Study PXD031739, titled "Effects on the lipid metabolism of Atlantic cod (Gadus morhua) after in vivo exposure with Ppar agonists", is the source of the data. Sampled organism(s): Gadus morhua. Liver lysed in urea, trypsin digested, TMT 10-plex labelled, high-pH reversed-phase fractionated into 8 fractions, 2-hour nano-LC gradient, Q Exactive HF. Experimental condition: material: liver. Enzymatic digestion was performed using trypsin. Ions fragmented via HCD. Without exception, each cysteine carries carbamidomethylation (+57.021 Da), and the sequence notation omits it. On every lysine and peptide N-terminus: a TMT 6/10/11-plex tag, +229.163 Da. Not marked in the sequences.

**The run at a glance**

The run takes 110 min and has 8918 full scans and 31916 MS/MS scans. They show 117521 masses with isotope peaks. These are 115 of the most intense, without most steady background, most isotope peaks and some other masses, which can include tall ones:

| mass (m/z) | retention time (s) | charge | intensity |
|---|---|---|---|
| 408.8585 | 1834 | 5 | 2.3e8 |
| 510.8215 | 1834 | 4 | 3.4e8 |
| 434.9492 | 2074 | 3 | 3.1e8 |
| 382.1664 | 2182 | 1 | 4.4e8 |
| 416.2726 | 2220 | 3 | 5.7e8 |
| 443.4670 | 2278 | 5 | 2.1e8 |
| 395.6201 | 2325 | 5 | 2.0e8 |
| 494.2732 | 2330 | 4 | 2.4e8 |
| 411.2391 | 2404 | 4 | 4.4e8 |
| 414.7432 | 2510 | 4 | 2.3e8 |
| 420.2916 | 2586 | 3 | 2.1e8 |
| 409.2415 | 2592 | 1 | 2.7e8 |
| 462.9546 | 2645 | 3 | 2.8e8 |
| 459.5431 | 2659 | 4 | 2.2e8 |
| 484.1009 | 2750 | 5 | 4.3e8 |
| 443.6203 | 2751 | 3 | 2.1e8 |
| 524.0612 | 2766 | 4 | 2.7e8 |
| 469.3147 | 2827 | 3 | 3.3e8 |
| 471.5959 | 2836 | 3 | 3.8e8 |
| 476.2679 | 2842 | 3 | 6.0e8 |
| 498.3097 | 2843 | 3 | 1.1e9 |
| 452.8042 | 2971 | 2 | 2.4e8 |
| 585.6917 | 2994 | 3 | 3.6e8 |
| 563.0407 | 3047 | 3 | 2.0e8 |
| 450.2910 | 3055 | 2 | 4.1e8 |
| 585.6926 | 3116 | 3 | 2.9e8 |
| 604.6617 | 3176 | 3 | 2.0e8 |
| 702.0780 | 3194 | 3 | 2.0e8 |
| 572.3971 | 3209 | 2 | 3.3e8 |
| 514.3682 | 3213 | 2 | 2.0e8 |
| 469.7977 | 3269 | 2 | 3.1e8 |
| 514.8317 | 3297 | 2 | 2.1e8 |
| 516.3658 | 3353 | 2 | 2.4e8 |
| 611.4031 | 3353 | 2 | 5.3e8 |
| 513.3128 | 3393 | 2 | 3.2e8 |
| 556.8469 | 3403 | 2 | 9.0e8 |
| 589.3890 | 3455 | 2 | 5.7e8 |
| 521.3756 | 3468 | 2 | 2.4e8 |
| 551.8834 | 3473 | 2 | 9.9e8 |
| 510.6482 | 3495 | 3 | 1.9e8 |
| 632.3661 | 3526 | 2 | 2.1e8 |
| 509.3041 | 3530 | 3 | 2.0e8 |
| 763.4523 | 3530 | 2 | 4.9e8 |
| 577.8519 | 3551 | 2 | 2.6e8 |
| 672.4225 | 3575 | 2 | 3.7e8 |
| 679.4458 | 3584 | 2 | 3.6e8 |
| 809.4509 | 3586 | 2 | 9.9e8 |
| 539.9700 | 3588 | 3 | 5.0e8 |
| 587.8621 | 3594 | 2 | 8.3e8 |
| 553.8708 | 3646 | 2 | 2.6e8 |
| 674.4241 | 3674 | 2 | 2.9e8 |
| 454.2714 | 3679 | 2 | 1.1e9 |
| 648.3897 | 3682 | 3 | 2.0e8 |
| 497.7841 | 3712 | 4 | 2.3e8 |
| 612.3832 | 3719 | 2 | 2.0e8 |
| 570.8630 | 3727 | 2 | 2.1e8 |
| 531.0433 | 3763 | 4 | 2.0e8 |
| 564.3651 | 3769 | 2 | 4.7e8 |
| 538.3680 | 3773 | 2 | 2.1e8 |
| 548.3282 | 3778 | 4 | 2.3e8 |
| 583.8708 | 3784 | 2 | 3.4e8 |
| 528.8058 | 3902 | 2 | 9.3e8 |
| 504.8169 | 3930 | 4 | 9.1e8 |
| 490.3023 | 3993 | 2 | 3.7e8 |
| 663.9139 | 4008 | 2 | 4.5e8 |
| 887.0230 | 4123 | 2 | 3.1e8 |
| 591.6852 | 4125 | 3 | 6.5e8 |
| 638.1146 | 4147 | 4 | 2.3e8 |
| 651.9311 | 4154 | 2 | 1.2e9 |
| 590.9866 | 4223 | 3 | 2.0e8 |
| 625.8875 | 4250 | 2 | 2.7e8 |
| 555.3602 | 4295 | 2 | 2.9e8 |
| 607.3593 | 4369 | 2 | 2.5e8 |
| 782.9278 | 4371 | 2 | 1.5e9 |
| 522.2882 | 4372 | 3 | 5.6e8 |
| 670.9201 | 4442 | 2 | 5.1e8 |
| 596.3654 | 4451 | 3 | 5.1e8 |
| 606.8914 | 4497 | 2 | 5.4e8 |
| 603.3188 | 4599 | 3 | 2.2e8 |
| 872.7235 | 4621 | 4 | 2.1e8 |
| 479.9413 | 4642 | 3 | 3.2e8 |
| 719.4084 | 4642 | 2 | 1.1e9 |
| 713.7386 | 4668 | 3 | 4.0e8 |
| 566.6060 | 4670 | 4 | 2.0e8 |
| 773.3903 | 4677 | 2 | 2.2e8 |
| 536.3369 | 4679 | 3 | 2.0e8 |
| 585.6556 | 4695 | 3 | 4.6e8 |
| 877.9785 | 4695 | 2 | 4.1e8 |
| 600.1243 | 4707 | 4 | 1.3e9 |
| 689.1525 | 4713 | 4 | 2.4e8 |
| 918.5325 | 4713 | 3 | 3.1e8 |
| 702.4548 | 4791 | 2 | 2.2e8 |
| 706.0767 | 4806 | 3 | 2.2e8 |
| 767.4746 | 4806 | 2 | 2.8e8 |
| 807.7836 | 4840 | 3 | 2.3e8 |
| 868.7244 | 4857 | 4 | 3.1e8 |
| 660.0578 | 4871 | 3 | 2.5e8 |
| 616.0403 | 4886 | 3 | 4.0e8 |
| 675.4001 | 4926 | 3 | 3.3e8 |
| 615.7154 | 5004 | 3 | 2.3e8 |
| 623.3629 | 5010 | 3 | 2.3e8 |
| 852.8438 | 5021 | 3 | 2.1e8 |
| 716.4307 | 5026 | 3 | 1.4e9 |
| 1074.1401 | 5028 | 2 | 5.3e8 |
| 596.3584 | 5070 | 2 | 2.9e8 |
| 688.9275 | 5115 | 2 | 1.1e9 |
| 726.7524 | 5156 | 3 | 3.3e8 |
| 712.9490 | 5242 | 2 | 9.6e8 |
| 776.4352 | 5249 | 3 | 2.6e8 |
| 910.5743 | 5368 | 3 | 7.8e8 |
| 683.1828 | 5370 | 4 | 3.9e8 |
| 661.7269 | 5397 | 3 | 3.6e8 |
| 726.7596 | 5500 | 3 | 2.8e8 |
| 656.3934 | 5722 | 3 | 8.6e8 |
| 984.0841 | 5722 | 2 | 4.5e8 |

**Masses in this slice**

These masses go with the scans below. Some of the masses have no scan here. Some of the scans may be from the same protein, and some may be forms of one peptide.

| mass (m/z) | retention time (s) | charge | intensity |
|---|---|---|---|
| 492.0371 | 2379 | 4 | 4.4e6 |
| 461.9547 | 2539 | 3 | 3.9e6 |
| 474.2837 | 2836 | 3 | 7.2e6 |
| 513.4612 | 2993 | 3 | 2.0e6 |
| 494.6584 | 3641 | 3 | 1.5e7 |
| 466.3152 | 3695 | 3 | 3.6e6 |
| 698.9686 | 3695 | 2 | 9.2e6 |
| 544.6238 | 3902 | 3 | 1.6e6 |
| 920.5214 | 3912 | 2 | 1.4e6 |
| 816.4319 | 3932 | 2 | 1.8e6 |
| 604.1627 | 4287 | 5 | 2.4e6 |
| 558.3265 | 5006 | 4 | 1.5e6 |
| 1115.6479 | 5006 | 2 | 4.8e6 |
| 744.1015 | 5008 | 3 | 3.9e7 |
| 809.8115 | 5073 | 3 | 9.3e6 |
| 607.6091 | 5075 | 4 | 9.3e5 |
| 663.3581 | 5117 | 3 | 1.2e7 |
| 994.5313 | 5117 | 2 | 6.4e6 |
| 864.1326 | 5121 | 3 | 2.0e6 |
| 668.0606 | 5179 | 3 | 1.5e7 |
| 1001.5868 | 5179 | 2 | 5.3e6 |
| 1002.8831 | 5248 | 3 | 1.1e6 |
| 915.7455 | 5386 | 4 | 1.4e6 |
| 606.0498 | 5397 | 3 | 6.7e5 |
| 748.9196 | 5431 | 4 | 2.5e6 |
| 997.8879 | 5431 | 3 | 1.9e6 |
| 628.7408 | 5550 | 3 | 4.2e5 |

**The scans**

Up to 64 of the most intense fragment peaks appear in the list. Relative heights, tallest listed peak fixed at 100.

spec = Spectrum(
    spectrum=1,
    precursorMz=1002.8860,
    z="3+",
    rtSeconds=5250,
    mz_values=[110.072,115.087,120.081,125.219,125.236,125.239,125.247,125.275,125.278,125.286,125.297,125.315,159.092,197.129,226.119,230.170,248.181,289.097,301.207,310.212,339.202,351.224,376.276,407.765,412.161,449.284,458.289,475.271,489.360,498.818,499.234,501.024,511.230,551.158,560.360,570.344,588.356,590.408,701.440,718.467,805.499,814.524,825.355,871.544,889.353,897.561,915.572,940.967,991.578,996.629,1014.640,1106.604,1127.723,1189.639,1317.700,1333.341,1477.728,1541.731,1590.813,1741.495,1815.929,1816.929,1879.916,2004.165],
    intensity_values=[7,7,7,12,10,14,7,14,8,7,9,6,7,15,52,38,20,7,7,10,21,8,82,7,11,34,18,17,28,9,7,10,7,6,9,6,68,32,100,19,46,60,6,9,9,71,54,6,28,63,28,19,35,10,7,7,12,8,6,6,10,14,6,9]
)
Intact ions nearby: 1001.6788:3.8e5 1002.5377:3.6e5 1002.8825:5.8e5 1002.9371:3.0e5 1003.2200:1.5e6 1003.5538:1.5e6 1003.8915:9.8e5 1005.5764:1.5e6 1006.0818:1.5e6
Fragment matches: 159.092 -> imm. W | 226.119 -> internal PQ | 230.170 -> tag ion | 289.097 -> internal CQ | 301.207 -> b1 | 310.212 -> internal VIP | 339.202 -> internal IPQ | 351.224 -> y4-NH3++ | 376.276 -> y1 | 475.271 -> b3 | 489.360 -> y2 | 499.234 -> internal PQIC | 551.158 -> internal CQM(ox)D | 560.360 -> a4 | 570.344 -> b4-H2O | 588.356 -> b4 | 590.408 -> y3 | 701.440 -> b5 | 718.467 -> y4 | 805.499 -> y5 | 814.524 -> b6 | 897.561 -> b7-H2O | 915.572 -> b7 | 991.578 -> y6 | 996.629 -> b8-H2O | 1014.640 -> b8 | 1106.604 -> y7 | 1127.723 -> b9 | 1189.639 -> y8-CH4SO | 1317.700 -> y9-CH4SO | 1477.728 -> y10-CH4SO | 1541.731 -> y10 | 1590.813 -> y11-CH4SO | 1815.929 -> y13-CH4SO | 1816.929 -> y13-CH4SO isotope | 1879.916 -> y13
Top candidate: ASSILLTVIPQICQM(ox)DWSQTIK 99%
Protein: S-methyl-5'-thioadenosine phosphorylase (mtap, A0A8C5C891)

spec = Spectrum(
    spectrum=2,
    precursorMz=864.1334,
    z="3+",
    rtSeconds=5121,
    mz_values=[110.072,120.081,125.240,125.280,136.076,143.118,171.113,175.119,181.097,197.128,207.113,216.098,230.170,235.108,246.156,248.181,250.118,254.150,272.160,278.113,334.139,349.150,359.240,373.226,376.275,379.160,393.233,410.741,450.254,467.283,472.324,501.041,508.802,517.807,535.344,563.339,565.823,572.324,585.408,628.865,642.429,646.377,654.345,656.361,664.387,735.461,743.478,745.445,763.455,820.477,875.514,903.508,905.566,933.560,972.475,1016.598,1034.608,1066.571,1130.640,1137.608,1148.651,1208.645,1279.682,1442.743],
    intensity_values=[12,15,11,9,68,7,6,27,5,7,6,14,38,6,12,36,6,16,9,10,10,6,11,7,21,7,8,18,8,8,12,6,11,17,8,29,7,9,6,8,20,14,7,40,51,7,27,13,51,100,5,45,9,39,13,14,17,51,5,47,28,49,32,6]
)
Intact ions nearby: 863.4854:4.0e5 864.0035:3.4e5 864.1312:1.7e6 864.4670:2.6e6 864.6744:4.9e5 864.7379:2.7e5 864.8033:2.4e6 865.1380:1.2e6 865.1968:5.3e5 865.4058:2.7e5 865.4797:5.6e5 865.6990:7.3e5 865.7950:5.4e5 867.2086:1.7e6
Fragment matches: 136.076 -> imm. Y | 143.118 -> internal GI-CO | 171.113 -> internal GI | 175.119 -> y1 | 207.113 -> internal YA-CO | 216.098 -> internal TN | 230.170 -> tag ion | 235.108 -> internal YA | 246.156 -> y2 | 250.118 -> internal NY-CO | 254.150 -> internal GIT-H2O | 272.160 -> internal GIT | 278.113 -> internal NY | 349.150 -> internal NYA | 359.240 -> y3 | 379.160 -> internal TNY | 393.233 -> b1 | 450.254 -> b2 | 472.324 -> y4 | 535.344 -> a3 | 563.339 -> b3 | 585.408 -> y5 | 642.429 -> y6 | 646.377 -> b4-H2O | 664.387 -> b4 | 735.461 -> a5 | 743.478 -> y7 | 745.445 -> b5-H2O | 763.455 -> b5 | 820.477 -> b6 | 903.508 -> y8 | 905.566 -> a7 | 933.560 -> b7 | 1016.598 -> b8-H2O | 1034.608 -> b8 | 1066.571 -> y9 | 1130.640 -> b9-H2O | 1137.608 -> y10 | 1148.651 -> b9 | 1208.645 -> y11 | 1279.682 -> y12 | 1442.743 -> y13
Top candidate: YGITVGLTNYAAAYCTGLLLAR 99%
Protein: Large ribosomal subunit protein uL18 (RPL5, A0A8C5BRZ9)

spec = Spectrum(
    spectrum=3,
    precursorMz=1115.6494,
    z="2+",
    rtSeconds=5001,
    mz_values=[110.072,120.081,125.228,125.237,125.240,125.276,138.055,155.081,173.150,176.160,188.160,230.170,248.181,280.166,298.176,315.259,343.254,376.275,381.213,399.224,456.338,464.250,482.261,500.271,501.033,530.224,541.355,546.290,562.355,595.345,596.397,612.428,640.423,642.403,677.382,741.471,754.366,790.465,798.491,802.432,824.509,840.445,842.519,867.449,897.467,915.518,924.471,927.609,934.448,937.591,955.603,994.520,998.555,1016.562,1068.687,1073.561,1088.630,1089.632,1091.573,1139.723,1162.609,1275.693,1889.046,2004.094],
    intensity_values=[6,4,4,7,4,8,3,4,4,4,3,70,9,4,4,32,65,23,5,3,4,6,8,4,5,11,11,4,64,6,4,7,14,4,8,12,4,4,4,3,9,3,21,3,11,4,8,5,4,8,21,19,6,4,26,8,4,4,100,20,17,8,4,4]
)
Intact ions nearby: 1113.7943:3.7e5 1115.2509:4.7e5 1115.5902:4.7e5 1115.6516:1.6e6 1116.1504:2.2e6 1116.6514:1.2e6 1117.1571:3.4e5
Fragment matches: 155.081 -> internal PG | 230.170 -> tag ion | 280.166 -> internal PTV-H2O | 298.176 -> internal PTV | 315.259 -> a1 | 343.254 -> b1 | 376.275 -> y1 | 399.224 -> internal PTVT | 500.271 -> internal PTVTT | 530.224 -> internal PPGYD | 541.355 -> b3 | 562.355 -> y2 | 612.428 -> a4 | 640.423 -> b4 | 677.382 -> y3 | 741.471 -> b5 | 824.509 -> b6-H2O | 840.445 -> y4 | 842.519 -> b6 | 897.467 -> y5 | 927.609 -> a7 | 937.591 -> b7-H2O | 955.603 -> b7 | 994.520 -> y6 | 1068.687 -> b8 | 1073.561 -> y7-H2O | 1091.573 -> y7 | 1139.723 -> b9 | 1162.609 -> y8 | 1275.693 -> y9
Top candidate: LPTVTTILAPPGYDWK 99%
Protein: Alanine--glyoxylate aminotransferase (A0A8C5BBA8)

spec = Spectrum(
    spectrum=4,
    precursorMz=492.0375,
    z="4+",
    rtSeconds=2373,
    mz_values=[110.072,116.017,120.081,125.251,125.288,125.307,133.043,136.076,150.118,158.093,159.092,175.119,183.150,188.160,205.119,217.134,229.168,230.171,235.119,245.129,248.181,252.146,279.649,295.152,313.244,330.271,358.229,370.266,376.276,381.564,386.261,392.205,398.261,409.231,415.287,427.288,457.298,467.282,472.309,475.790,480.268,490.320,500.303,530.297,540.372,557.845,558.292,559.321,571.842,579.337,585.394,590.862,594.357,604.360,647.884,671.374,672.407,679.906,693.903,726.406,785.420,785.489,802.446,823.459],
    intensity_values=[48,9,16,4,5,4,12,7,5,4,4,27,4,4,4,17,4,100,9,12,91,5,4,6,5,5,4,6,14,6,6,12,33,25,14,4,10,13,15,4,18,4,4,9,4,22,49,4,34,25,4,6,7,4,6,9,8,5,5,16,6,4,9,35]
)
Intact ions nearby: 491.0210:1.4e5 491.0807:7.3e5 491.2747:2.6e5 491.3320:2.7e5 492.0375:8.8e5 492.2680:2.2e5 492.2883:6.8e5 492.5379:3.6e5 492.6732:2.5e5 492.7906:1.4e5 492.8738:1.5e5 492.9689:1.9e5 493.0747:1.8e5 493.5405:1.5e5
Fragment matches: 110.072 -> imm. H | 120.081 -> imm. F | 133.043 -> imm. C(cam) | 158.093 -> y1-NH3 | 175.119 -> y1 | 205.119 -> y3++ | 217.134 -> internal PF-CO | 230.171 -> tag ion | 235.119 -> internal PH | 245.129 -> internal PF | 295.152 -> y2-NH3 | 370.266 -> a2 | 392.205 -> y3-NH3 | 398.261 -> b2 | 409.231 -> y3 | 472.309 -> internal NK | 480.268 -> y4 | 530.297 -> a3 | 558.292 -> b3 | 571.842 -> b6++ | 579.337 -> y5 | 585.394 -> internal LNK | 590.862 -> y8++ | 647.884 -> y9++ | 671.374 -> b4 | 693.903 -> b8++ | 726.406 -> y6 | 785.420 -> b5 | 823.459 -> y7
Top candidate: PACLNKPFVAPHR 99%
Protein: Alanine--glyoxylate aminotransferase (A0A8C5BBA8)

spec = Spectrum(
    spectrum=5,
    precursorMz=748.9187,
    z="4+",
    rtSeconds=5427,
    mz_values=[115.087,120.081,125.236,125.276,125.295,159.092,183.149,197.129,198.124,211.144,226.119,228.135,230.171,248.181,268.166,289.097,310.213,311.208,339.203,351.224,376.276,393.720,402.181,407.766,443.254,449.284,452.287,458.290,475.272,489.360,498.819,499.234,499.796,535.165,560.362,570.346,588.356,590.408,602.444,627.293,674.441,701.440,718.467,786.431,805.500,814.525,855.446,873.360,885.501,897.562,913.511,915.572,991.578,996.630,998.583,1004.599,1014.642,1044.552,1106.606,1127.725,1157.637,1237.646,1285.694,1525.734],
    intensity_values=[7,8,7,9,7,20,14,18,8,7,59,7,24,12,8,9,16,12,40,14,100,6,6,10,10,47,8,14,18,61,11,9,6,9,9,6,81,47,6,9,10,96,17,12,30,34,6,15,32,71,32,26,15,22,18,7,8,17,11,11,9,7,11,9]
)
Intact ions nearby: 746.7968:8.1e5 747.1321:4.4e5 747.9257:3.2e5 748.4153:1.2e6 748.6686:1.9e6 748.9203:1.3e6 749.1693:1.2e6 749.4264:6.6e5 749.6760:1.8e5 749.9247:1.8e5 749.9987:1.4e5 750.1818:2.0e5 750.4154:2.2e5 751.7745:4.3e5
Fragment matches: 159.092 -> imm. W | 183.149 -> internal IP-CO | 198.124 -> internal PQ-CO | 211.144 -> internal IP | 226.119 -> internal PQ | 230.171 -> tag ion | 289.097 -> internal CQ | 310.213 -> internal VIP | 339.203 -> internal IPQ | 351.224 -> y4-NH3++ | 376.276 -> y1 | 402.181 -> internal QIC | 452.287 -> internal IPQI | 475.272 -> b3 | 489.360 -> y2 | 499.234 -> internal PQIC | 535.165 -> internal CQMD | 560.362 -> a4 | 570.346 -> b4-H2O | 588.356 -> b4 | 590.408 -> y3 | 627.293 -> internal PQICQ | 701.440 -> b5 | 718.467 -> y4 | 805.500 -> y5 | 814.525 -> b6 | 897.562 -> b7-H2O | 915.572 -> b7 | 991.578 -> y6 | 996.630 -> b8-H2O | 1014.642 -> b8 | 1106.606 -> y7 | 1127.725 -> b9 | 1237.646 -> y8 | 1525.734 -> y10
Top candidate: ASSILLTVIPQICQMDWSQTIK via the M+2 peak 98%
Protein: S-methyl-5'-thioadenosine phosphorylase (mtap, A0A8C5C891)

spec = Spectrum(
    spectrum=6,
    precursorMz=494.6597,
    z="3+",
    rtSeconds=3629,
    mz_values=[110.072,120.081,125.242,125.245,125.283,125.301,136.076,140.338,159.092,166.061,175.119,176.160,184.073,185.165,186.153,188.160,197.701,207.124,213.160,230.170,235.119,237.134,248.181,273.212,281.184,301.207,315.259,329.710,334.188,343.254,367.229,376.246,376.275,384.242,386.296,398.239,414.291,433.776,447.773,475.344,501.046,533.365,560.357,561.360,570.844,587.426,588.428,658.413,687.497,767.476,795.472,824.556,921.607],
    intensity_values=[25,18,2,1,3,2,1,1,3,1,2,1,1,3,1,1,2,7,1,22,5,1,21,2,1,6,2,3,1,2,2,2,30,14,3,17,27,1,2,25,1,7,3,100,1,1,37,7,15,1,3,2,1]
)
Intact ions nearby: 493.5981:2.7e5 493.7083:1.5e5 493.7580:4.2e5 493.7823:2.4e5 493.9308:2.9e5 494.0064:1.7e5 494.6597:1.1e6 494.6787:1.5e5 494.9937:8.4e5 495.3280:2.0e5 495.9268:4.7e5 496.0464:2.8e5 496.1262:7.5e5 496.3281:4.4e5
Fragment matches: 110.072 -> imm. H | 120.081 -> imm. F | 185.165 -> internal VL-CO | 207.124 -> internal PH-CO | 213.160 -> internal VL | 230.170 -> tag ion | 235.119 -> internal PH | 237.134 -> internal HV | 273.212 -> a1 | 301.207 -> b1 | 334.188 -> internal PHV | 376.275 -> y1 | 386.296 -> a2 | 398.239 -> b5++ | 414.291 -> b2 | 447.773 -> b6++ | 475.344 -> y2 | 533.365 -> a3 | 561.360 -> b3 | 588.428 -> y3 | 658.413 -> b4 | 687.497 -> y4 | 767.476 -> a5 | 795.472 -> b5 | 824.556 -> y5 | 921.607 -> y6
Top candidate: ALFPHVLVK 99%
Protein: Uncharacterized protein (A0A8C5B9Y7)

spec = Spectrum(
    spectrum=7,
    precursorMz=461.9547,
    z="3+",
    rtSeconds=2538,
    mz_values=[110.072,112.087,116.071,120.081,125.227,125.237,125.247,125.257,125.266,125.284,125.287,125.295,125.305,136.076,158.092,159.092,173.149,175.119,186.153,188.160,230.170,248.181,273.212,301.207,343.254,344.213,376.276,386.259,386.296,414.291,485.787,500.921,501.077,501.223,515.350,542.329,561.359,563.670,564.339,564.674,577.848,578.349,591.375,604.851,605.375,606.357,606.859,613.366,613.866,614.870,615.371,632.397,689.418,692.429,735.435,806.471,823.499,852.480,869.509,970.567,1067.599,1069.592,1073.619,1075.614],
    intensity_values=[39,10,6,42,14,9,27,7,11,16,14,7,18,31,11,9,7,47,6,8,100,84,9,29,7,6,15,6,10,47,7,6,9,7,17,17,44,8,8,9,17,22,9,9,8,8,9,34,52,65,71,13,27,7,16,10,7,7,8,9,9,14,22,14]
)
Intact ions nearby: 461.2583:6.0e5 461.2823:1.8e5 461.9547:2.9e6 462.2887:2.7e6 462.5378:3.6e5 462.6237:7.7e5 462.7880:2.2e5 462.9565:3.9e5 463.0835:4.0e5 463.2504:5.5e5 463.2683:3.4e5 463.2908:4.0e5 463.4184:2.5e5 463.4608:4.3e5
Fragment matches: 112.087 -> imm. R-NH3 | 120.081 -> imm. F | 136.076 -> imm. Y | 158.092 -> y1-NH3 | 175.119 -> y1 | 230.170 -> tag ion | 273.212 -> a1 | 301.207 -> b1 | 386.296 -> a2 | 414.291 -> b2 | 485.787 -> y6++ | 515.350 -> y2-NH3 | 542.329 -> y7++ | 561.359 -> b3 | 578.349 -> internal GYK | 605.375 -> b7++ | 632.397 -> b4 | 689.418 -> b5 | 692.429 -> prec++ | 735.435 -> y4-NH3 | 806.471 -> y5-NH3 | 823.499 -> y5 | 852.480 -> b6 | 970.567 -> y6
Top candidate: AIFAGYKR 99%
Protein: Large ribosomal subunit protein eL33 (rpl35a, A0A8C5FRZ4)

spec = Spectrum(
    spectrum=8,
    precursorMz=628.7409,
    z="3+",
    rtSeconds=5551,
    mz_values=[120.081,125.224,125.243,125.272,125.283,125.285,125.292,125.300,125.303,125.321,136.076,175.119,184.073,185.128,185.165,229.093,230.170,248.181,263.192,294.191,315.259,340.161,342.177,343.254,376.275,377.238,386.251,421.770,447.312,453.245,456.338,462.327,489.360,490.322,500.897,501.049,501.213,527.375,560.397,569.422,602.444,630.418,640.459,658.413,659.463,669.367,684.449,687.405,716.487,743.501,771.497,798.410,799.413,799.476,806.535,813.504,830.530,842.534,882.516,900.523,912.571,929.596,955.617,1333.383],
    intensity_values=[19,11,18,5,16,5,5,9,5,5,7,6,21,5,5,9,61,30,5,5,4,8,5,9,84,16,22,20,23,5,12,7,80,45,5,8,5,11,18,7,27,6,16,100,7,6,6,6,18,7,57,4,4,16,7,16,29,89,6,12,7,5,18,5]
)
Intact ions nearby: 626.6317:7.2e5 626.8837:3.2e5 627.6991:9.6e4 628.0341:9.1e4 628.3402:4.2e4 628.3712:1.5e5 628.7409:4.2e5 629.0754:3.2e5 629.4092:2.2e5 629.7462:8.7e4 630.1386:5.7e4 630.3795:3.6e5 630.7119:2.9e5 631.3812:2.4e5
Fragment matches: 120.081 -> imm. F | 185.128 -> internal AI | 229.093 -> internal NN | 230.170 -> tag ion | 342.177 -> internal NNL | 376.275 -> y1 | 377.238 -> b1 | 462.327 -> a2 | 489.360 -> y2 | 490.322 -> b2 | 602.444 -> y3 | 630.418 -> a4 | 658.413 -> b4 | 716.487 -> y4 | 743.501 -> a5 | 771.497 -> b5 | 813.504 -> y5-NH3 | 830.530 -> y5 | 842.534 -> b6 | 912.571 -> y6-NH3 | 929.596 -> y6 | 955.617 -> b7
Top candidate: FIPAIALVNNLLK 99%
Protein: ATP-binding cassette sub-family D member 3 (ABCD3, A0A8C5FF41)

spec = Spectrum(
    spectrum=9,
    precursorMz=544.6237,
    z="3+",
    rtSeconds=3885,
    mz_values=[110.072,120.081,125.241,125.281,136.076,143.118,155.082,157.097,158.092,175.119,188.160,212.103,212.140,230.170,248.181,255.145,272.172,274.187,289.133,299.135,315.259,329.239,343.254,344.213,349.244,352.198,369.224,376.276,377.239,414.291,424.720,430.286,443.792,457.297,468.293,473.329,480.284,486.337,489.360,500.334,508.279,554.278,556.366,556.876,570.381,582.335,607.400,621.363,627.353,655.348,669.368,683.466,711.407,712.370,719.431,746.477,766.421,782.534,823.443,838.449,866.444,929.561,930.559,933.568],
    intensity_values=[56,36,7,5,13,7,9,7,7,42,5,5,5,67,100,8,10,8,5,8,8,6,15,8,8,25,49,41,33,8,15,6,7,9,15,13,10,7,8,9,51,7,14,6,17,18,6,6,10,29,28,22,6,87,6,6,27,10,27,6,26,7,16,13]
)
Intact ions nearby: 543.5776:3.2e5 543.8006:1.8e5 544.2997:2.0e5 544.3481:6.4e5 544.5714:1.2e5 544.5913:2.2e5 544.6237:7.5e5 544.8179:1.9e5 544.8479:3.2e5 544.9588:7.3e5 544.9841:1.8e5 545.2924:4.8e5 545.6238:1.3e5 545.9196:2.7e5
Fragment matches: 120.081 -> imm. F | 155.082 -> internal GP | 158.092 -> y1-NH3 | 175.119 -> y1 | 212.103 -> internal GPG | 230.170 -> tag ion | 255.145 -> y2-NH3 | 272.172 -> y2 | 299.135 -> internal PSN | 349.244 -> a1 | 352.198 -> y3-NH3 | 369.224 -> y3 | 377.239 -> b1 | 468.293 -> y4 | 480.284 -> a2 | 508.279 -> b2 | 554.278 -> y11-NH3++ | 582.335 -> y5 | 627.353 -> a3 | 655.348 -> b3 | 669.368 -> y6 | 712.370 -> b4 | 766.421 -> y7 | 823.443 -> y8 | 838.449 -> a6 | 866.444 -> b6
Top candidate: FMFGPGPSNVPPR 99%
Protein: Alanine--glyoxylate aminotransferase (A0A8C5BBA8)

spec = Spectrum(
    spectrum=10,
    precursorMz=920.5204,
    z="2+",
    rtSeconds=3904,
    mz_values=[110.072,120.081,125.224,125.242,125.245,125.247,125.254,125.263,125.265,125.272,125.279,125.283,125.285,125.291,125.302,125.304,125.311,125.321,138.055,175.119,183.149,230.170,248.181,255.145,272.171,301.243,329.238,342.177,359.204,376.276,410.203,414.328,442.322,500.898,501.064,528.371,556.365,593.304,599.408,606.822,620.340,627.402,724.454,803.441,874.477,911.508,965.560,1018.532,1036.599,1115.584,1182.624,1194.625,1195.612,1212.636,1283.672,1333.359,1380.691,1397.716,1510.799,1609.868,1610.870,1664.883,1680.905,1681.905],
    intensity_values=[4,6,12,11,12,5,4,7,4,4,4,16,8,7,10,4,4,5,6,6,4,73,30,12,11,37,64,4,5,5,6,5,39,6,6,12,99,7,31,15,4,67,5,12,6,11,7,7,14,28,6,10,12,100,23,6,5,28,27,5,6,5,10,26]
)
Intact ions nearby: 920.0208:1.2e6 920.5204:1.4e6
Fragment matches: 120.081 -> imm. F | 175.119 -> y1 | 230.170 -> tag ion | 255.145 -> y2-NH3 | 272.171 -> y2 | 301.243 -> a1 | 329.238 -> b1 | 342.177 -> y3-NH3 | 359.204 -> y3 | 410.203 -> internal PPGSA | 414.328 -> a2 | 442.322 -> b2 | 528.371 -> a3 | 556.365 -> b3 | 593.304 -> y5 | 599.408 -> a4 | 606.822 -> y12++ | 627.402 -> b4 | 724.454 -> b5 | 803.441 -> y7 | 874.477 -> y8 | 911.508 -> prec-NH3++ | 965.560 -> b8 | 1018.532 -> y10 | 1036.599 -> b9 | 1115.584 -> y11 | 1194.625 -> y12-H2O | 1195.612 -> y12-NH3 | 1212.636 -> y12 | 1283.672 -> y13 | 1380.691 -> y14-NH3 | 1397.716 -> y14 | 1510.799 -> y15
Top candidate: VLNAPPGSAPISFSPR via the M+1 peak 99%
Protein: Alanine--glyoxylate aminotransferase (A0A8C5BBA8)

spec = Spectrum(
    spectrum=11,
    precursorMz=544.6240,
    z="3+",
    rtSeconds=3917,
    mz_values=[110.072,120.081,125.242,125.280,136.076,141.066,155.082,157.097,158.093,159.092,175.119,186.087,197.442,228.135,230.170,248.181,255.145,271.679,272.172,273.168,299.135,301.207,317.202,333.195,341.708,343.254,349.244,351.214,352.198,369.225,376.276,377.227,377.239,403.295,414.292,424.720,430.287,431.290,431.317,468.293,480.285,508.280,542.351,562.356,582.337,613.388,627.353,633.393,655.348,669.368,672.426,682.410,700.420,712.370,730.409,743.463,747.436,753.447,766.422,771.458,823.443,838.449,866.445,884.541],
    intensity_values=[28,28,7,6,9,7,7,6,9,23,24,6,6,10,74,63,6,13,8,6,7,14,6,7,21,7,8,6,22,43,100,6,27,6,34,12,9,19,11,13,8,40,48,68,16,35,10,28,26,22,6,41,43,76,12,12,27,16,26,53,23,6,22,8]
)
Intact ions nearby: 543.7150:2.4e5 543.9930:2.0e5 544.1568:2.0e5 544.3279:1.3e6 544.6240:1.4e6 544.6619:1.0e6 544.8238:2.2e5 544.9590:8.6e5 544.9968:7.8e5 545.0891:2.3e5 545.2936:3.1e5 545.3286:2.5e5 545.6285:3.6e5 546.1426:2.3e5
The same precursor as scan 9. The peaks in common include scan 9's y1, y2, y3, y4, y5, y6, y7 and y8.
Fragment matches: 120.081 -> imm. F | 158.093 -> y1-NH3 | 175.119 -> y1 | 230.170 -> tag ion | 255.145 -> y2-NH3 | 272.172 -> y2 | 299.135 -> internal PSN | 349.244 -> a1 | 351.214 -> y3-H2O | 352.198 -> y3-NH3 | 369.225 -> y3 | 377.239 -> b1 | 468.293 -> y4 | 480.285 -> a2 | 508.280 -> b2 | 582.337 -> y5 | 627.353 -> a3 | 655.348 -> b3 | 669.368 -> y6 | 712.370 -> b4 | 766.422 -> y7 | 823.443 -> y8 | 838.449 -> a6 | 866.445 -> b6
Top candidate: FMFGPGPSNVPPR 99%
Protein: Alanine--glyoxylate aminotransferase (A0A8C5BBA8)
Likely co-fragmented peptide: ALQASALNAWK, charge 3, m/z 544.33; its peaks: 376.276 -> y1 | 414.292 -> b2 | 542.351 -> b3 | 562.356 -> y2 | 613.388 -> b4 | 633.393 -> y3 | 700.420 -> b5 | 747.436 -> y4 | 771.458 -> b6 | 884.541 -> b7

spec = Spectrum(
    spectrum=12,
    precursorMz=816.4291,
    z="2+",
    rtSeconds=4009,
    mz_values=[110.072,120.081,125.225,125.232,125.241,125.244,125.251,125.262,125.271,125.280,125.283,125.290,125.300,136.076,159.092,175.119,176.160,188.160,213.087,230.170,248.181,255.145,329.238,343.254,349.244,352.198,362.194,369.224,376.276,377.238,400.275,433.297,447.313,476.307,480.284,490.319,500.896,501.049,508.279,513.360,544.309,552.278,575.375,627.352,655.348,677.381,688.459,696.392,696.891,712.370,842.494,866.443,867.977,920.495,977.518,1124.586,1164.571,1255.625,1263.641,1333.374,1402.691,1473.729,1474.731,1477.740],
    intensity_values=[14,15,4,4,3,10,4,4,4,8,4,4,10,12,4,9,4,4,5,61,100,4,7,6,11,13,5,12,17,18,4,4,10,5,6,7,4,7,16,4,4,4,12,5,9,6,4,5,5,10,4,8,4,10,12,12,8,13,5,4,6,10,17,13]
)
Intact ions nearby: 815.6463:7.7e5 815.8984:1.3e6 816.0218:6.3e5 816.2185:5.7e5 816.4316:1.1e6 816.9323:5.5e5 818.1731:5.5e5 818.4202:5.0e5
The same neutral mass as scan 9, in a different charge state, but 2 min later. The peaks in common include scan 9's b1, b2, b3, b4, b6, y1 and y3.
Fragment matches: 120.081 -> imm. F | 175.119 -> y1 | 230.170 -> tag ion | 255.145 -> y2-NH3 | 349.244 -> a1 | 352.198 -> y3-NH3 | 369.224 -> y3 | 377.238 -> b1 | 480.284 -> a2 | 508.279 -> b2 | 552.278 -> internal PGPSNV | 627.352 -> a3 | 655.348 -> b3 | 712.370 -> b4 | 866.443 -> b6 | 920.495 -> y9 | 977.518 -> y10 | 1124.586 -> y11 | 1164.571 -> b9 | 1255.625 -> y12 | 1263.641 -> b10
Top candidate: FMFGPGPSNVPPR 99%
Protein: Alanine--glyoxylate aminotransferase (A0A8C5BBA8)

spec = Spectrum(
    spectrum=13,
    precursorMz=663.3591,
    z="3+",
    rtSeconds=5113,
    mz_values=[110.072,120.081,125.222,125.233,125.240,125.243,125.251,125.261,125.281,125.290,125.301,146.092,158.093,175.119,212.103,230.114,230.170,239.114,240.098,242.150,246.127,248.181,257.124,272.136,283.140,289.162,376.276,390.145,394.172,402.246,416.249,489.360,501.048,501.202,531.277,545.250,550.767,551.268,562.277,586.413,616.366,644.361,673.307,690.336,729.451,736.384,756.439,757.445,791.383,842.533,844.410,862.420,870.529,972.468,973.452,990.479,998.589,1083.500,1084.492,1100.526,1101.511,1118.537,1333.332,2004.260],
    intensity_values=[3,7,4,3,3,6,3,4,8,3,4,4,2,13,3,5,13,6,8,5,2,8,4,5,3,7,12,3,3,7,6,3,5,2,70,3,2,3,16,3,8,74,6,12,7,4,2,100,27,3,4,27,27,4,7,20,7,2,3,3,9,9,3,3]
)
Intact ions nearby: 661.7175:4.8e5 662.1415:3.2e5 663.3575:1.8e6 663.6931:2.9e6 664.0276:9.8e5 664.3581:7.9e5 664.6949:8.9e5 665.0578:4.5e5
Fragment matches: 158.093 -> y1-NH3 | 175.119 -> y1 | 212.103 -> internal TQ-H2O | 230.114 -> internal TQ | 230.170 -> tag ion | 242.150 -> internal IQ | 257.124 -> internal QQ | 272.136 -> y2-NH3 | 289.162 -> y2 | 390.145 -> internal TQC | 402.246 -> y3 | 416.249 -> b1 | 531.277 -> b2 | 545.250 -> y4-NH3 | 550.767 -> y9-H2O++ | 551.268 -> y9-H2O++ isotope | 562.277 -> y4 | 616.366 -> a3 | 644.361 -> b3 | 673.307 -> y5-NH3 | 690.336 -> y5 | 729.451 -> a4 | 757.445 -> b4 | 791.383 -> y6 | 842.533 -> a5 | 844.410 -> y7-H2O | 862.420 -> y7 | 870.529 -> b5 | 972.468 -> y8-H2O | 973.452 -> y8-NH3 | 990.479 -> y8 | 998.589 -> b6 | 1100.526 -> y9-H2O | 1101.511 -> y9-NH3 | 1118.537 -> y9
Top candidate: WDILIQQATQCLNR 99%
Protein: Uncharacterized protein (A0A8C5B9Y7)

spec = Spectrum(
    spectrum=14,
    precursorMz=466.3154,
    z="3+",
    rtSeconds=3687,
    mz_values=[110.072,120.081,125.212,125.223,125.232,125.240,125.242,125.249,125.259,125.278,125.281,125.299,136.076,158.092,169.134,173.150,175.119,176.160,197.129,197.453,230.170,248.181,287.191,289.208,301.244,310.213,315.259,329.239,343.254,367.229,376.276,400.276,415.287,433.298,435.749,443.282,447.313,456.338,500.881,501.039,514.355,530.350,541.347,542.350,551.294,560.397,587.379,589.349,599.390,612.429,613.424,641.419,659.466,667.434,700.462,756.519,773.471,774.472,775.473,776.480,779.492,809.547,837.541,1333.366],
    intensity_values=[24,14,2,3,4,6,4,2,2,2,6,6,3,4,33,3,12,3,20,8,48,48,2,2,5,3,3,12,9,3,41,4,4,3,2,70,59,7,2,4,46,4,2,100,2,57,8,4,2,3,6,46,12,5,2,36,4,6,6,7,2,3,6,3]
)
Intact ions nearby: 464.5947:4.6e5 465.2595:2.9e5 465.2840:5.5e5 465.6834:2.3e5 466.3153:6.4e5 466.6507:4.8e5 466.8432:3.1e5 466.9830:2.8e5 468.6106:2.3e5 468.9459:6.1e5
Fragment matches: 169.134 -> internal VP-CO | 197.129 -> internal VP | 230.170 -> tag ion | 301.244 -> a1 | 310.213 -> internal PVI | 329.239 -> b1 | 376.276 -> y1 | 415.287 -> a2 | 443.282 -> b2 | 447.313 -> y2 | 514.355 -> a3 | 542.350 -> b3 | 560.397 -> y3 | 613.424 -> a4 | 641.419 -> b4 | 659.466 -> y4 | 756.519 -> y5 | 809.547 -> a6 | 837.541 -> b6
Top candidate: VNVVPVIAK 99%
Protein: Septin (septin2, A0A8C4ZQQ8)

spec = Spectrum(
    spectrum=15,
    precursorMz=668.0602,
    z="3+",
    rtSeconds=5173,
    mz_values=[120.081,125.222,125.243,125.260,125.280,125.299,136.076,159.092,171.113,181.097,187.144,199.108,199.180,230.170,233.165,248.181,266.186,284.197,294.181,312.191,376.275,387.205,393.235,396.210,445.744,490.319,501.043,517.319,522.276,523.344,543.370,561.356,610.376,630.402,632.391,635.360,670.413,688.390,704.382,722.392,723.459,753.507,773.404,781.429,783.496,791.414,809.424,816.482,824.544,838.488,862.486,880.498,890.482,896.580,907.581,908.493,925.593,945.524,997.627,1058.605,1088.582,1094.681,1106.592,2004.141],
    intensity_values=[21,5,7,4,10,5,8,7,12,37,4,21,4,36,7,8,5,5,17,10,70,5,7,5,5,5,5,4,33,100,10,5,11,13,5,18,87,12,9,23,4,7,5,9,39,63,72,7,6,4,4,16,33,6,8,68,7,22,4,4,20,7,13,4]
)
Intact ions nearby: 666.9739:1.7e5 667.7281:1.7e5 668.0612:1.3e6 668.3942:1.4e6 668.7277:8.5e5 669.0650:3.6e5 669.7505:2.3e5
Fragment matches: 120.081 -> imm. F | 136.076 -> imm. Y | 171.113 -> internal PT-CO | 181.097 -> internal PT-H2O | 199.108 -> internal PT | 230.170 -> tag ion | 294.181 -> internal PTI-H2O | 312.191 -> internal PTI | 376.275 -> y1 | 393.235 -> b1 | 522.276 -> b2 | 523.344 -> y2 | 635.360 -> b3 | 670.413 -> y3 | 704.382 -> b4-H2O | 722.392 -> b4 | 781.429 -> a5 | 783.496 -> y4 | 791.414 -> b5-H2O | 809.424 -> b5 | 880.498 -> a6 | 890.482 -> b6-H2O | 896.580 -> y5 | 908.493 -> b6 | 997.627 -> y6 | 1088.582 -> b8-H2O | 1094.681 -> y7 | 1106.592 -> b8
Top candidate: YEISSVPTILFFK 99%
Protein: Thioredoxin domain-containing protein (A0A8C5CY48)

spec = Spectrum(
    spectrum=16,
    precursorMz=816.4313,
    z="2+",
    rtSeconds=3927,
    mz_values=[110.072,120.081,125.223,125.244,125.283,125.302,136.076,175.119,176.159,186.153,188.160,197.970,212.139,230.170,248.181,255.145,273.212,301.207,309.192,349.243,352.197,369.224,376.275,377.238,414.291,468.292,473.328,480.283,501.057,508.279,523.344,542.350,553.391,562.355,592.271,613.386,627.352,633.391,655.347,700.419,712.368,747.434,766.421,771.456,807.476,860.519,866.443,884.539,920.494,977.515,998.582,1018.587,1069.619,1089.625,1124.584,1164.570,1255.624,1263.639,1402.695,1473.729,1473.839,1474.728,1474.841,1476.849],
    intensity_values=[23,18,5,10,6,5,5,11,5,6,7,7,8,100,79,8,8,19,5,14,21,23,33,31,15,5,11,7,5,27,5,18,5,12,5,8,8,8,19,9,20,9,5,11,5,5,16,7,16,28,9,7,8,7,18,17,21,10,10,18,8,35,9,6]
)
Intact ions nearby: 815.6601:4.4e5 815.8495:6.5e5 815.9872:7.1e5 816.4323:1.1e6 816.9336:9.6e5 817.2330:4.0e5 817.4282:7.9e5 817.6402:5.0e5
Same neutral mass as scan 9, at another charge. Shared peaks include that scan's b2, b3, b4, b6, y1, y3, y4 and y7.
Fragment matches: 120.081 -> imm. F | 175.119 -> y1 | 230.170 -> tag ion | 255.145 -> y2-NH3 | 349.243 -> a1 | 352.197 -> y3-NH3 | 369.224 -> y3 | 377.238 -> b1 | 468.292 -> y4 | 480.283 -> a2 | 508.279 -> b2 | 627.352 -> a3 | 655.347 -> b3 | 712.368 -> b4 | 766.421 -> y7 | 866.443 -> b6 | 920.494 -> y9 | 977.515 -> y10 | 1124.584 -> y11 | 1164.570 -> b9 | 1255.624 -> y12 | 1263.639 -> b10
Top candidate: FMFGPGPSNVPPR 99%
Protein: Alanine--glyoxylate aminotransferase (A0A8C5BBA8)
Likely co-fragmented peptide: ALQASALNAWK, charge 2, m/z 815.99; its peaks: 376.275 -> y1 | 414.291 -> b2 | 542.350 -> b3 | 562.355 -> y2 | 613.386 -> b4 | 633.391 -> y3 | 700.419 -> b5 | 747.434 -> y4 | 771.456 -> b6 | 860.519 -> y5 | 884.539 -> b7 | 998.582 -> b8 | 1018.587 -> y7 | 1069.619 -> b9 | 1089.625 -> y8

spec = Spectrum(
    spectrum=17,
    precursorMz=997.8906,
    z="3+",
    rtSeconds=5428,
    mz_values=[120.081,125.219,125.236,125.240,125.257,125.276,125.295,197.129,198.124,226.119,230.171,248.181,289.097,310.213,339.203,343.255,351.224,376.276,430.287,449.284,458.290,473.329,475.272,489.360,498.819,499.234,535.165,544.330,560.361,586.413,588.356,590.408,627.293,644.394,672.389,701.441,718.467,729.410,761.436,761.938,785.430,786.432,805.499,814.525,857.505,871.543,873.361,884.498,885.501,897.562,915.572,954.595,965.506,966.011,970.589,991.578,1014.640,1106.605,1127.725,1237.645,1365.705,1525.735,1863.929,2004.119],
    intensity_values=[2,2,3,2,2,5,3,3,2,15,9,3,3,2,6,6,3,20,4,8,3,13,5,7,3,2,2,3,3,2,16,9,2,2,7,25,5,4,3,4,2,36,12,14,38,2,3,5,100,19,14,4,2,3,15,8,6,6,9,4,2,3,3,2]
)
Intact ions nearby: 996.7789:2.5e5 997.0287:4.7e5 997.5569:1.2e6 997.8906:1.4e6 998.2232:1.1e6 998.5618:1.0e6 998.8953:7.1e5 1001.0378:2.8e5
Fragment matches: 230.171 -> tag ion | 310.213 -> internal VIP | 339.203 -> internal IPQ | 351.224 -> y4-NH3++ | 376.276 -> y1 | 475.272 -> b3 | 489.360 -> y2 | 499.234 -> internal PQIC | 535.165 -> internal CQMD | 560.361 -> a4 | 588.356 -> b4 | 590.408 -> y3 | 627.293 -> internal PQICQ | 701.441 -> b5 | 718.467 -> y4 | 805.499 -> y5 | 814.525 -> b6 | 897.562 -> b7-H2O | 915.572 -> b7 | 991.578 -> y6 | 1014.640 -> b8 | 1106.605 -> y7 | 1127.725 -> b9 | 1237.645 -> y8 | 1365.705 -> y9 | 1525.735 -> y10 | 1863.929 -> y13
Top candidate: ASSILLTVIPQICQMDWSQTIK via the M+1 peak 99%
Protein: S-methyl-5'-thioadenosine phosphorylase (mtap, A0A8C5C891)

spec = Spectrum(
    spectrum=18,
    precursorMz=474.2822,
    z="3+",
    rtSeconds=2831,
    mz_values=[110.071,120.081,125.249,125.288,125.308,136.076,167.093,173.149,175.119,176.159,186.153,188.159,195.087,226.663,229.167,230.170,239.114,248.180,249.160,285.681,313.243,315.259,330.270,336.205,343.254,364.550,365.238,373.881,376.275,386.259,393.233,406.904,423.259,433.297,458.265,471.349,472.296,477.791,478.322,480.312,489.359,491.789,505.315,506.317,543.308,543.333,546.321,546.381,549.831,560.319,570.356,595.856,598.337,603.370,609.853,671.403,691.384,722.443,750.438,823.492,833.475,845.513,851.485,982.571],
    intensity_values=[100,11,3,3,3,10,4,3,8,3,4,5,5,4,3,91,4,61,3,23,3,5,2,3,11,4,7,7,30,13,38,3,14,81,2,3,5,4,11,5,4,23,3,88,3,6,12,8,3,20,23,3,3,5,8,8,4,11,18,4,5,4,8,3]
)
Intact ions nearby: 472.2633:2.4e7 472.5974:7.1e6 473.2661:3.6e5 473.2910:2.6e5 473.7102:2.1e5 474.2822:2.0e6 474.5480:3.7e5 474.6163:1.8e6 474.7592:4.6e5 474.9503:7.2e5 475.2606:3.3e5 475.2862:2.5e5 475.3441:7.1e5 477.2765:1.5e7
Fragment matches: 110.071 -> imm. H | 120.081 -> imm. F | 136.076 -> imm. Y | 167.093 -> internal HG-CO | 195.087 -> internal HG | 230.170 -> tag ion | 239.114 -> internal TH | 285.681 -> y3++ | 336.205 -> y4++ | 365.238 -> a1 | 376.275 -> y1 | 393.233 -> b1 | 433.297 -> y2 | 458.265 -> y6++ | 478.322 -> a2 | 506.317 -> b2 | 570.356 -> y3 | 603.370 -> b3 | 671.403 -> y4 | 722.443 -> a4 | 750.438 -> b4 | 823.492 -> a5 | 833.475 -> b5-H2O | 851.485 -> b5
Top candidate: YLPFTHGK 99%
Protein: Protein RER1 (rer1, A0A8C4ZLS3)

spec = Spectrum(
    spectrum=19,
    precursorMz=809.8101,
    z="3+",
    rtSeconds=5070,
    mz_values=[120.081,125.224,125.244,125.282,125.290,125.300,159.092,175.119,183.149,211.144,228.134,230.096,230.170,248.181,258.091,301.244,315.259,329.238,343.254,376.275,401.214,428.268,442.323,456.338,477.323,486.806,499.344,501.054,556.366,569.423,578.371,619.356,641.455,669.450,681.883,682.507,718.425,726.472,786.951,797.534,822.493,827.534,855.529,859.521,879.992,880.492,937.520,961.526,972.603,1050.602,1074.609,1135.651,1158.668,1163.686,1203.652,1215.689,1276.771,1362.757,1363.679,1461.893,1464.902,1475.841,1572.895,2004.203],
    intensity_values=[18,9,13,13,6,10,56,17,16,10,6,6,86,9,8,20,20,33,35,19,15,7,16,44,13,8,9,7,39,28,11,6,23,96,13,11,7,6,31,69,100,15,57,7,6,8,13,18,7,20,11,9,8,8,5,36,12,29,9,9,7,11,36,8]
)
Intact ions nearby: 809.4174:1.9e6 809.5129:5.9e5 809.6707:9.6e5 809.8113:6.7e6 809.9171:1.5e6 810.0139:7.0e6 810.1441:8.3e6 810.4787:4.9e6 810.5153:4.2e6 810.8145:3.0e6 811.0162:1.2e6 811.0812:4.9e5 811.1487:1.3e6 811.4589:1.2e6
Fragment matches: 120.081 -> imm. F | 159.092 -> imm. W | 175.119 -> y1 | 183.149 -> internal PL-CO | 211.144 -> internal PL | 228.134 -> internal LGG | 230.170 -> tag ion | 301.244 -> a1 | 329.238 -> b1 | 401.214 -> y3 | 442.323 -> b2 | 486.806 -> y6++ | 499.344 -> b3 | 556.366 -> b4 | 641.455 -> a5 | 669.450 -> b5 | 681.883 -> y10++ | 786.951 -> y12++ | 827.534 -> a6 | 855.529 -> b6 | 859.521 -> y5 | 879.992 -> y13++ | 880.492 -> y13++ isotope | 972.603 -> y6 | 1158.668 -> y8 | 1215.689 -> y9 | 1362.757 -> y10 | 1475.841 -> y11 | 1572.895 -> y12
Top candidate: VLGGLWPLFGGELTKPER 99%
Protein: ATP-binding cassette sub-family D member 3 (ABCD3, A0A8C5FF41)
Likely co-fragmented peptide: ILILDPFTTK, charge 2, m/z 810.01; its peaks: 376.275 -> y1 | 456.338 -> b2 | 477.323 -> y2 | 569.423 -> b3 | 578.371 -> y3 | 682.507 -> b4 | 797.534 -> b5 | 822.493 -> y5 | 937.520 -> y6 | 1050.602 -> y7 | 1163.686 -> y8 | 1276.771 -> y9

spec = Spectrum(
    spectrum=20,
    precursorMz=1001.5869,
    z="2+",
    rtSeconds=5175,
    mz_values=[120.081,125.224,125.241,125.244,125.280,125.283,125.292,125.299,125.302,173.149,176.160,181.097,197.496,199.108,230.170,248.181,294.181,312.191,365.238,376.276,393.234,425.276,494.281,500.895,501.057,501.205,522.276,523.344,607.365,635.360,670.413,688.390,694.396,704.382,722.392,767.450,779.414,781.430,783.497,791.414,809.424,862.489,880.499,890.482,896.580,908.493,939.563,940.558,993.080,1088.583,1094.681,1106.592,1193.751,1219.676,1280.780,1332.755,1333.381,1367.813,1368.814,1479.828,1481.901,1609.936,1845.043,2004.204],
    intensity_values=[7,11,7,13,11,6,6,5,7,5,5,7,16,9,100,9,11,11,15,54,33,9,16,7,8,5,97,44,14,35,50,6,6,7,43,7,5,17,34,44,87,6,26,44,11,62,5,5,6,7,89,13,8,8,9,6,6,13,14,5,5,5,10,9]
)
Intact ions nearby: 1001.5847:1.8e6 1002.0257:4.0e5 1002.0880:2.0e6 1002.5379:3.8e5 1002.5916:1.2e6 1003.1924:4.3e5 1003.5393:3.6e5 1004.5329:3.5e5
Same neutral mass as scan 15, in a different charge state and at about the same time. Shared peaks include scan 15's b6, b8, y1, y2, y3, y4, y5 and y7.
Fragment matches: 120.081 -> imm. F | 181.097 -> internal PT-H2O | 199.108 -> internal PT | 230.170 -> tag ion | 294.181 -> internal PTI-H2O | 312.191 -> internal PTI | 365.238 -> a1 | 376.276 -> y1 | 393.234 -> b1 | 425.276 -> internal PTIL | 494.281 -> a2 | 522.276 -> b2 | 523.344 -> y2 | 607.365 -> a3 | 635.360 -> b3 | 670.413 -> y3 | 694.396 -> a4 | 704.382 -> b4-H2O | 722.392 -> b4 | 781.430 -> a5 | 783.497 -> y4 | 791.414 -> b5-H2O | 809.424 -> b5 | 880.499 -> a6 | 890.482 -> b6-H2O | 896.580 -> y5 | 908.493 -> b6 | 993.080 -> prec-NH3++ | 1088.583 -> b8-H2O | 1094.681 -> y7 | 1106.592 -> b8 | 1193.751 -> y8 | 1219.676 -> b9 | 1280.780 -> y9 | 1332.755 -> b10 | 1367.813 -> y10 | 1368.814 -> y10 isotope | 1479.828 -> b11 | 1609.936 -> y12
Top candidate: YEISSVPTILFFK 99%
Protein: Thioredoxin domain-containing protein (A0A8C5CY48)

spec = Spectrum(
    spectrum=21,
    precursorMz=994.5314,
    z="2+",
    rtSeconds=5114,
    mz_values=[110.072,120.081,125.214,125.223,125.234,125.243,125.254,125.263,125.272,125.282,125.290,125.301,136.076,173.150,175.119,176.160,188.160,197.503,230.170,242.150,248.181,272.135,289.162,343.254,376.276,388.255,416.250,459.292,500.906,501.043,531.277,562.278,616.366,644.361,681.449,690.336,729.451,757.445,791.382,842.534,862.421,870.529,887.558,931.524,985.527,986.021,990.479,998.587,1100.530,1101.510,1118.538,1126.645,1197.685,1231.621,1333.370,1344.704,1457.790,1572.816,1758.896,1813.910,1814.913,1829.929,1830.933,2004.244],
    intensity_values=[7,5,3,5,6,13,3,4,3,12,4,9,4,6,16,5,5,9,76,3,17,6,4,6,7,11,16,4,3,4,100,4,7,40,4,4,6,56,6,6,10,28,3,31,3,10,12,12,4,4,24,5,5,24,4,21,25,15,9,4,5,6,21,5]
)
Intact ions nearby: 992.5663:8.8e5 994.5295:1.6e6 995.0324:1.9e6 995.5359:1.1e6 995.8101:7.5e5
The same neutral mass as scan 13, in a different charge state and at about the same time. Shared peaks include scan 13's y1, y2, y4, y5, y6, y7, y8 and y9.
Fragment matches: 175.119 -> y1 | 230.170 -> tag ion | 242.150 -> internal IQ | 272.135 -> y2-NH3 | 289.162 -> y2 | 388.255 -> a1 | 416.250 -> b1 | 531.277 -> b2 | 562.278 -> y4 | 616.366 -> a3 | 644.361 -> b3 | 690.336 -> y5 | 729.451 -> a4 | 757.445 -> b4 | 791.382 -> y6 | 842.534 -> a5 | 862.421 -> y7 | 870.529 -> b5 | 985.527 -> prec-H2O++ | 986.021 -> prec-NH3++ | 990.479 -> y8 | 998.587 -> b6 | 1100.530 -> y9-H2O | 1101.510 -> y9-NH3 | 1118.538 -> y9 | 1126.645 -> b7 | 1197.685 -> b8 | 1231.621 -> y10 | 1344.704 -> y11 | 1457.790 -> y12 | 1572.816 -> y13
Top candidate: WDILIQQATQCLNR 99%
Protein: Uncharacterized protein (A0A8C5B9Y7)

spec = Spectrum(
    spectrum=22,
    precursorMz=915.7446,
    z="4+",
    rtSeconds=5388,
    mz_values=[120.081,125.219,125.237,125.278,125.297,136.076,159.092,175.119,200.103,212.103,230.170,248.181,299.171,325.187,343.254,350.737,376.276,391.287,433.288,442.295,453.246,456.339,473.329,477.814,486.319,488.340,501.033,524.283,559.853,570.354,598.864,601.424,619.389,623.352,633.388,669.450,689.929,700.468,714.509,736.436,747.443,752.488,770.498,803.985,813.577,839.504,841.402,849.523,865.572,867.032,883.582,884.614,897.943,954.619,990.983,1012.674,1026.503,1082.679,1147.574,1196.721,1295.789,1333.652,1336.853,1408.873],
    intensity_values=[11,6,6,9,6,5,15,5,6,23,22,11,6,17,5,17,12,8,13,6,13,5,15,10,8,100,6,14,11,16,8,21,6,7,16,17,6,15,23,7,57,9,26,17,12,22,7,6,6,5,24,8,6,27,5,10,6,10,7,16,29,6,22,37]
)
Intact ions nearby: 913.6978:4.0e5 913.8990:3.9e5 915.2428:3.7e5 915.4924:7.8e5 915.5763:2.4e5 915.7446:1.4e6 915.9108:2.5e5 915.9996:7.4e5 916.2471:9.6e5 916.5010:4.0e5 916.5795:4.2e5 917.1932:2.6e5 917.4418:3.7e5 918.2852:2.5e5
Fragment matches: 120.081 -> imm. F | 136.076 -> imm. Y | 159.092 -> imm. W | 175.119 -> y1 | 230.170 -> tag ion | 299.171 -> internal LAN | 350.737 -> y4++ | 486.319 -> b5++ | 559.853 -> b6++ | 633.388 -> b7++ | 689.929 -> b8++ | 700.468 -> y4 | 747.443 -> b9++ | 803.985 -> b10++ | 839.504 -> b11++ | 841.402 -> y12++ | 897.943 -> y13++ | 990.983 -> y14++ | 1026.503 -> y15++ | 1147.574 -> y8 | 1333.652 -> y9
Top candidate: TKPVSFFLDLAWLANYWGCDDKPAR via the M+2 peak 99%
Protein: Alanine--glyoxylate aminotransferase (A0A8C5BBA8)

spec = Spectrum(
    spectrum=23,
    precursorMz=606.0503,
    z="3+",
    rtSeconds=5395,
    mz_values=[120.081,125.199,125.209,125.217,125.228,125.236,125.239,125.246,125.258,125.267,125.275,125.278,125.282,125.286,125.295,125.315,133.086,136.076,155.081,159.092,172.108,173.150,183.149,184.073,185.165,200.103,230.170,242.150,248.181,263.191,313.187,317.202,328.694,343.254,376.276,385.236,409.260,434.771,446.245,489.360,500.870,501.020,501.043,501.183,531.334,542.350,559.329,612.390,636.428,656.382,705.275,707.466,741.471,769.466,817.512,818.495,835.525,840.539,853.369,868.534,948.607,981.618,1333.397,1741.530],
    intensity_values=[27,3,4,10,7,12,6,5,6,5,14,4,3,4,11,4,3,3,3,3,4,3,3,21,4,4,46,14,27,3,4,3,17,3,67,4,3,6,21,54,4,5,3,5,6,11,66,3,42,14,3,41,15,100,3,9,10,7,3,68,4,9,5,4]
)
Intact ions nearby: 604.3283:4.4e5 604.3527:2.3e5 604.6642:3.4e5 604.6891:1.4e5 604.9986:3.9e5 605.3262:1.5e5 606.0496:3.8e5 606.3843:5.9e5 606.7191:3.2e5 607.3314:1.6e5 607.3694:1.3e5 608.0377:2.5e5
Fragment matches: 120.081 -> imm. F | 172.108 -> internal QA-CO | 200.103 -> internal QA | 230.170 -> tag ion | 242.150 -> internal IQ | 313.187 -> internal IQA | 317.202 -> b1 | 376.276 -> y1 | 446.245 -> b2 | 489.360 -> y2 | 531.334 -> a3 | 559.329 -> b3 | 636.428 -> y3 | 656.382 -> b4 | 707.466 -> y4 | 741.471 -> y11-H2O++ | 769.466 -> b5 | 818.495 -> y5-NH3 | 835.525 -> y5 | 840.539 -> a6 | 868.534 -> b6 | 948.607 -> y6 | 981.618 -> b7
Top candidate: SELPLVIQAFLK 99%
Protein: Solute carrier family 38 member 3b (slc38a3b, A0A8C4ZLM1)

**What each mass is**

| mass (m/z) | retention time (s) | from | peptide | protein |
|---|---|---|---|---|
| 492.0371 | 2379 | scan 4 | PACLNKPFVAPHR | Alanine--glyoxylate aminotransferase (A0A8C5BBA8) |
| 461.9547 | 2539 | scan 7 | AIFAGYKR | rpl35a |
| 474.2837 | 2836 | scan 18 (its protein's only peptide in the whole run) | YLPFTHGK | rer1 (rests on one peptide) |
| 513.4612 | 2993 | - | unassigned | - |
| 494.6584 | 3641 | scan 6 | ALFPHVLVK | Uncharacterized protein (A0A8C5B9Y7) |
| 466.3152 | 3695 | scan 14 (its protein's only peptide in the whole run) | VNVVPVIAK | septin2 (rests on one peptide) |
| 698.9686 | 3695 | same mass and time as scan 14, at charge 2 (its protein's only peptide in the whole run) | VNVVPVIAK | septin2 (rests on one peptide) |
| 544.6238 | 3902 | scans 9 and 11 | FMFGPGPSNVPPR | Alanine--glyoxylate aminotransferase (A0A8C5BBA8) |
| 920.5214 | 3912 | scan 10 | VLNAPPGSAPISFSPR via the M+1 peak | Alanine--glyoxylate aminotransferase (A0A8C5BBA8) |
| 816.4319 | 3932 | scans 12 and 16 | FMFGPGPSNVPPR | Alanine--glyoxylate aminotransferase (A0A8C5BBA8) |
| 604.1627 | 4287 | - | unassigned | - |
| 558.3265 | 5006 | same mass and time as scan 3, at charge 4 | LPTVTTILAPPGYDWK | Alanine--glyoxylate aminotransferase (A0A8C5BBA8) |
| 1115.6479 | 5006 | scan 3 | LPTVTTILAPPGYDWK | Alanine--glyoxylate aminotransferase (A0A8C5BBA8) |
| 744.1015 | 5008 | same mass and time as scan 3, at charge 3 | LPTVTTILAPPGYDWK | Alanine--glyoxylate aminotransferase (A0A8C5BBA8) |
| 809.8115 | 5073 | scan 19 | VLGGLWPLFGGELTKPER | ABCD3 |
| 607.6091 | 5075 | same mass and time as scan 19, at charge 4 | VLGGLWPLFGGELTKPER | ABCD3 |
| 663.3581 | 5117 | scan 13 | WDILIQQATQCLNR | Uncharacterized protein (A0A8C5B9Y7) |
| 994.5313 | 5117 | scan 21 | WDILIQQATQCLNR | Uncharacterized protein (A0A8C5B9Y7) |
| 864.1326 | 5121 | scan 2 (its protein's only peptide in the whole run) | YGITVGLTNYAAAYCTGLLLAR | RPL5 (rests on one peptide) |
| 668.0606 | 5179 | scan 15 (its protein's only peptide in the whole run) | YEISSVPTILFFK | Thioredoxin domain-containing protein (A0A8C5CY48) (rests on one peptide) |
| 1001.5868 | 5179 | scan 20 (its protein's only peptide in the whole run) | YEISSVPTILFFK | Thioredoxin domain-containing protein (A0A8C5CY48) (rests on one peptide) |
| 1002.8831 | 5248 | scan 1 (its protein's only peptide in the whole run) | ASSILLTVIPQICQM(ox)DWSQTIK | mtap (rests on one peptide) |
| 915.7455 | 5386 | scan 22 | TKPVSFFLDLAWLANYWGCDDKPAR via the M+2 peak | Alanine--glyoxylate aminotransferase (A0A8C5BBA8) |
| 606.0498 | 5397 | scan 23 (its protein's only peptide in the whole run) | SELPLVIQAFLK | slc38a3b (rests on one peptide) |
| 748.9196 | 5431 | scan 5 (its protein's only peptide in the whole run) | ASSILLTVIPQICQMDWSQTIK via the M+2 peak | mtap (rests on one peptide) |
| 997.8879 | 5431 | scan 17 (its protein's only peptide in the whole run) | ASSILLTVIPQICQMDWSQTIK via the M+1 peak | mtap (rests on one peptide) |
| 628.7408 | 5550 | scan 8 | FIPAIALVNNLLK | ABCD3 |

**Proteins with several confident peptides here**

- Scans 3, 4, 9, 10, 11, 12, 16 and 22: 5 peptides of Alanine--glyoxylate aminotransferase (A0A8C5BBA8). These scans cover residues 33-58, 232-247, 257-281 and 341-356 of its 415 residues.
- Scans 6, 13 and 21: 2 peptides of Uncharacterized protein (A0A8C5B9Y7). These scans cover residues 287-295 and 397-410 of its 671 residues.
- Scans 8 and 19: 2 peptides of ATP-binding cassette sub-family D member 3 (ABCD3, A0A8C5FF41). These scans cover residues 188-200 and 542-559 of its 716 residues.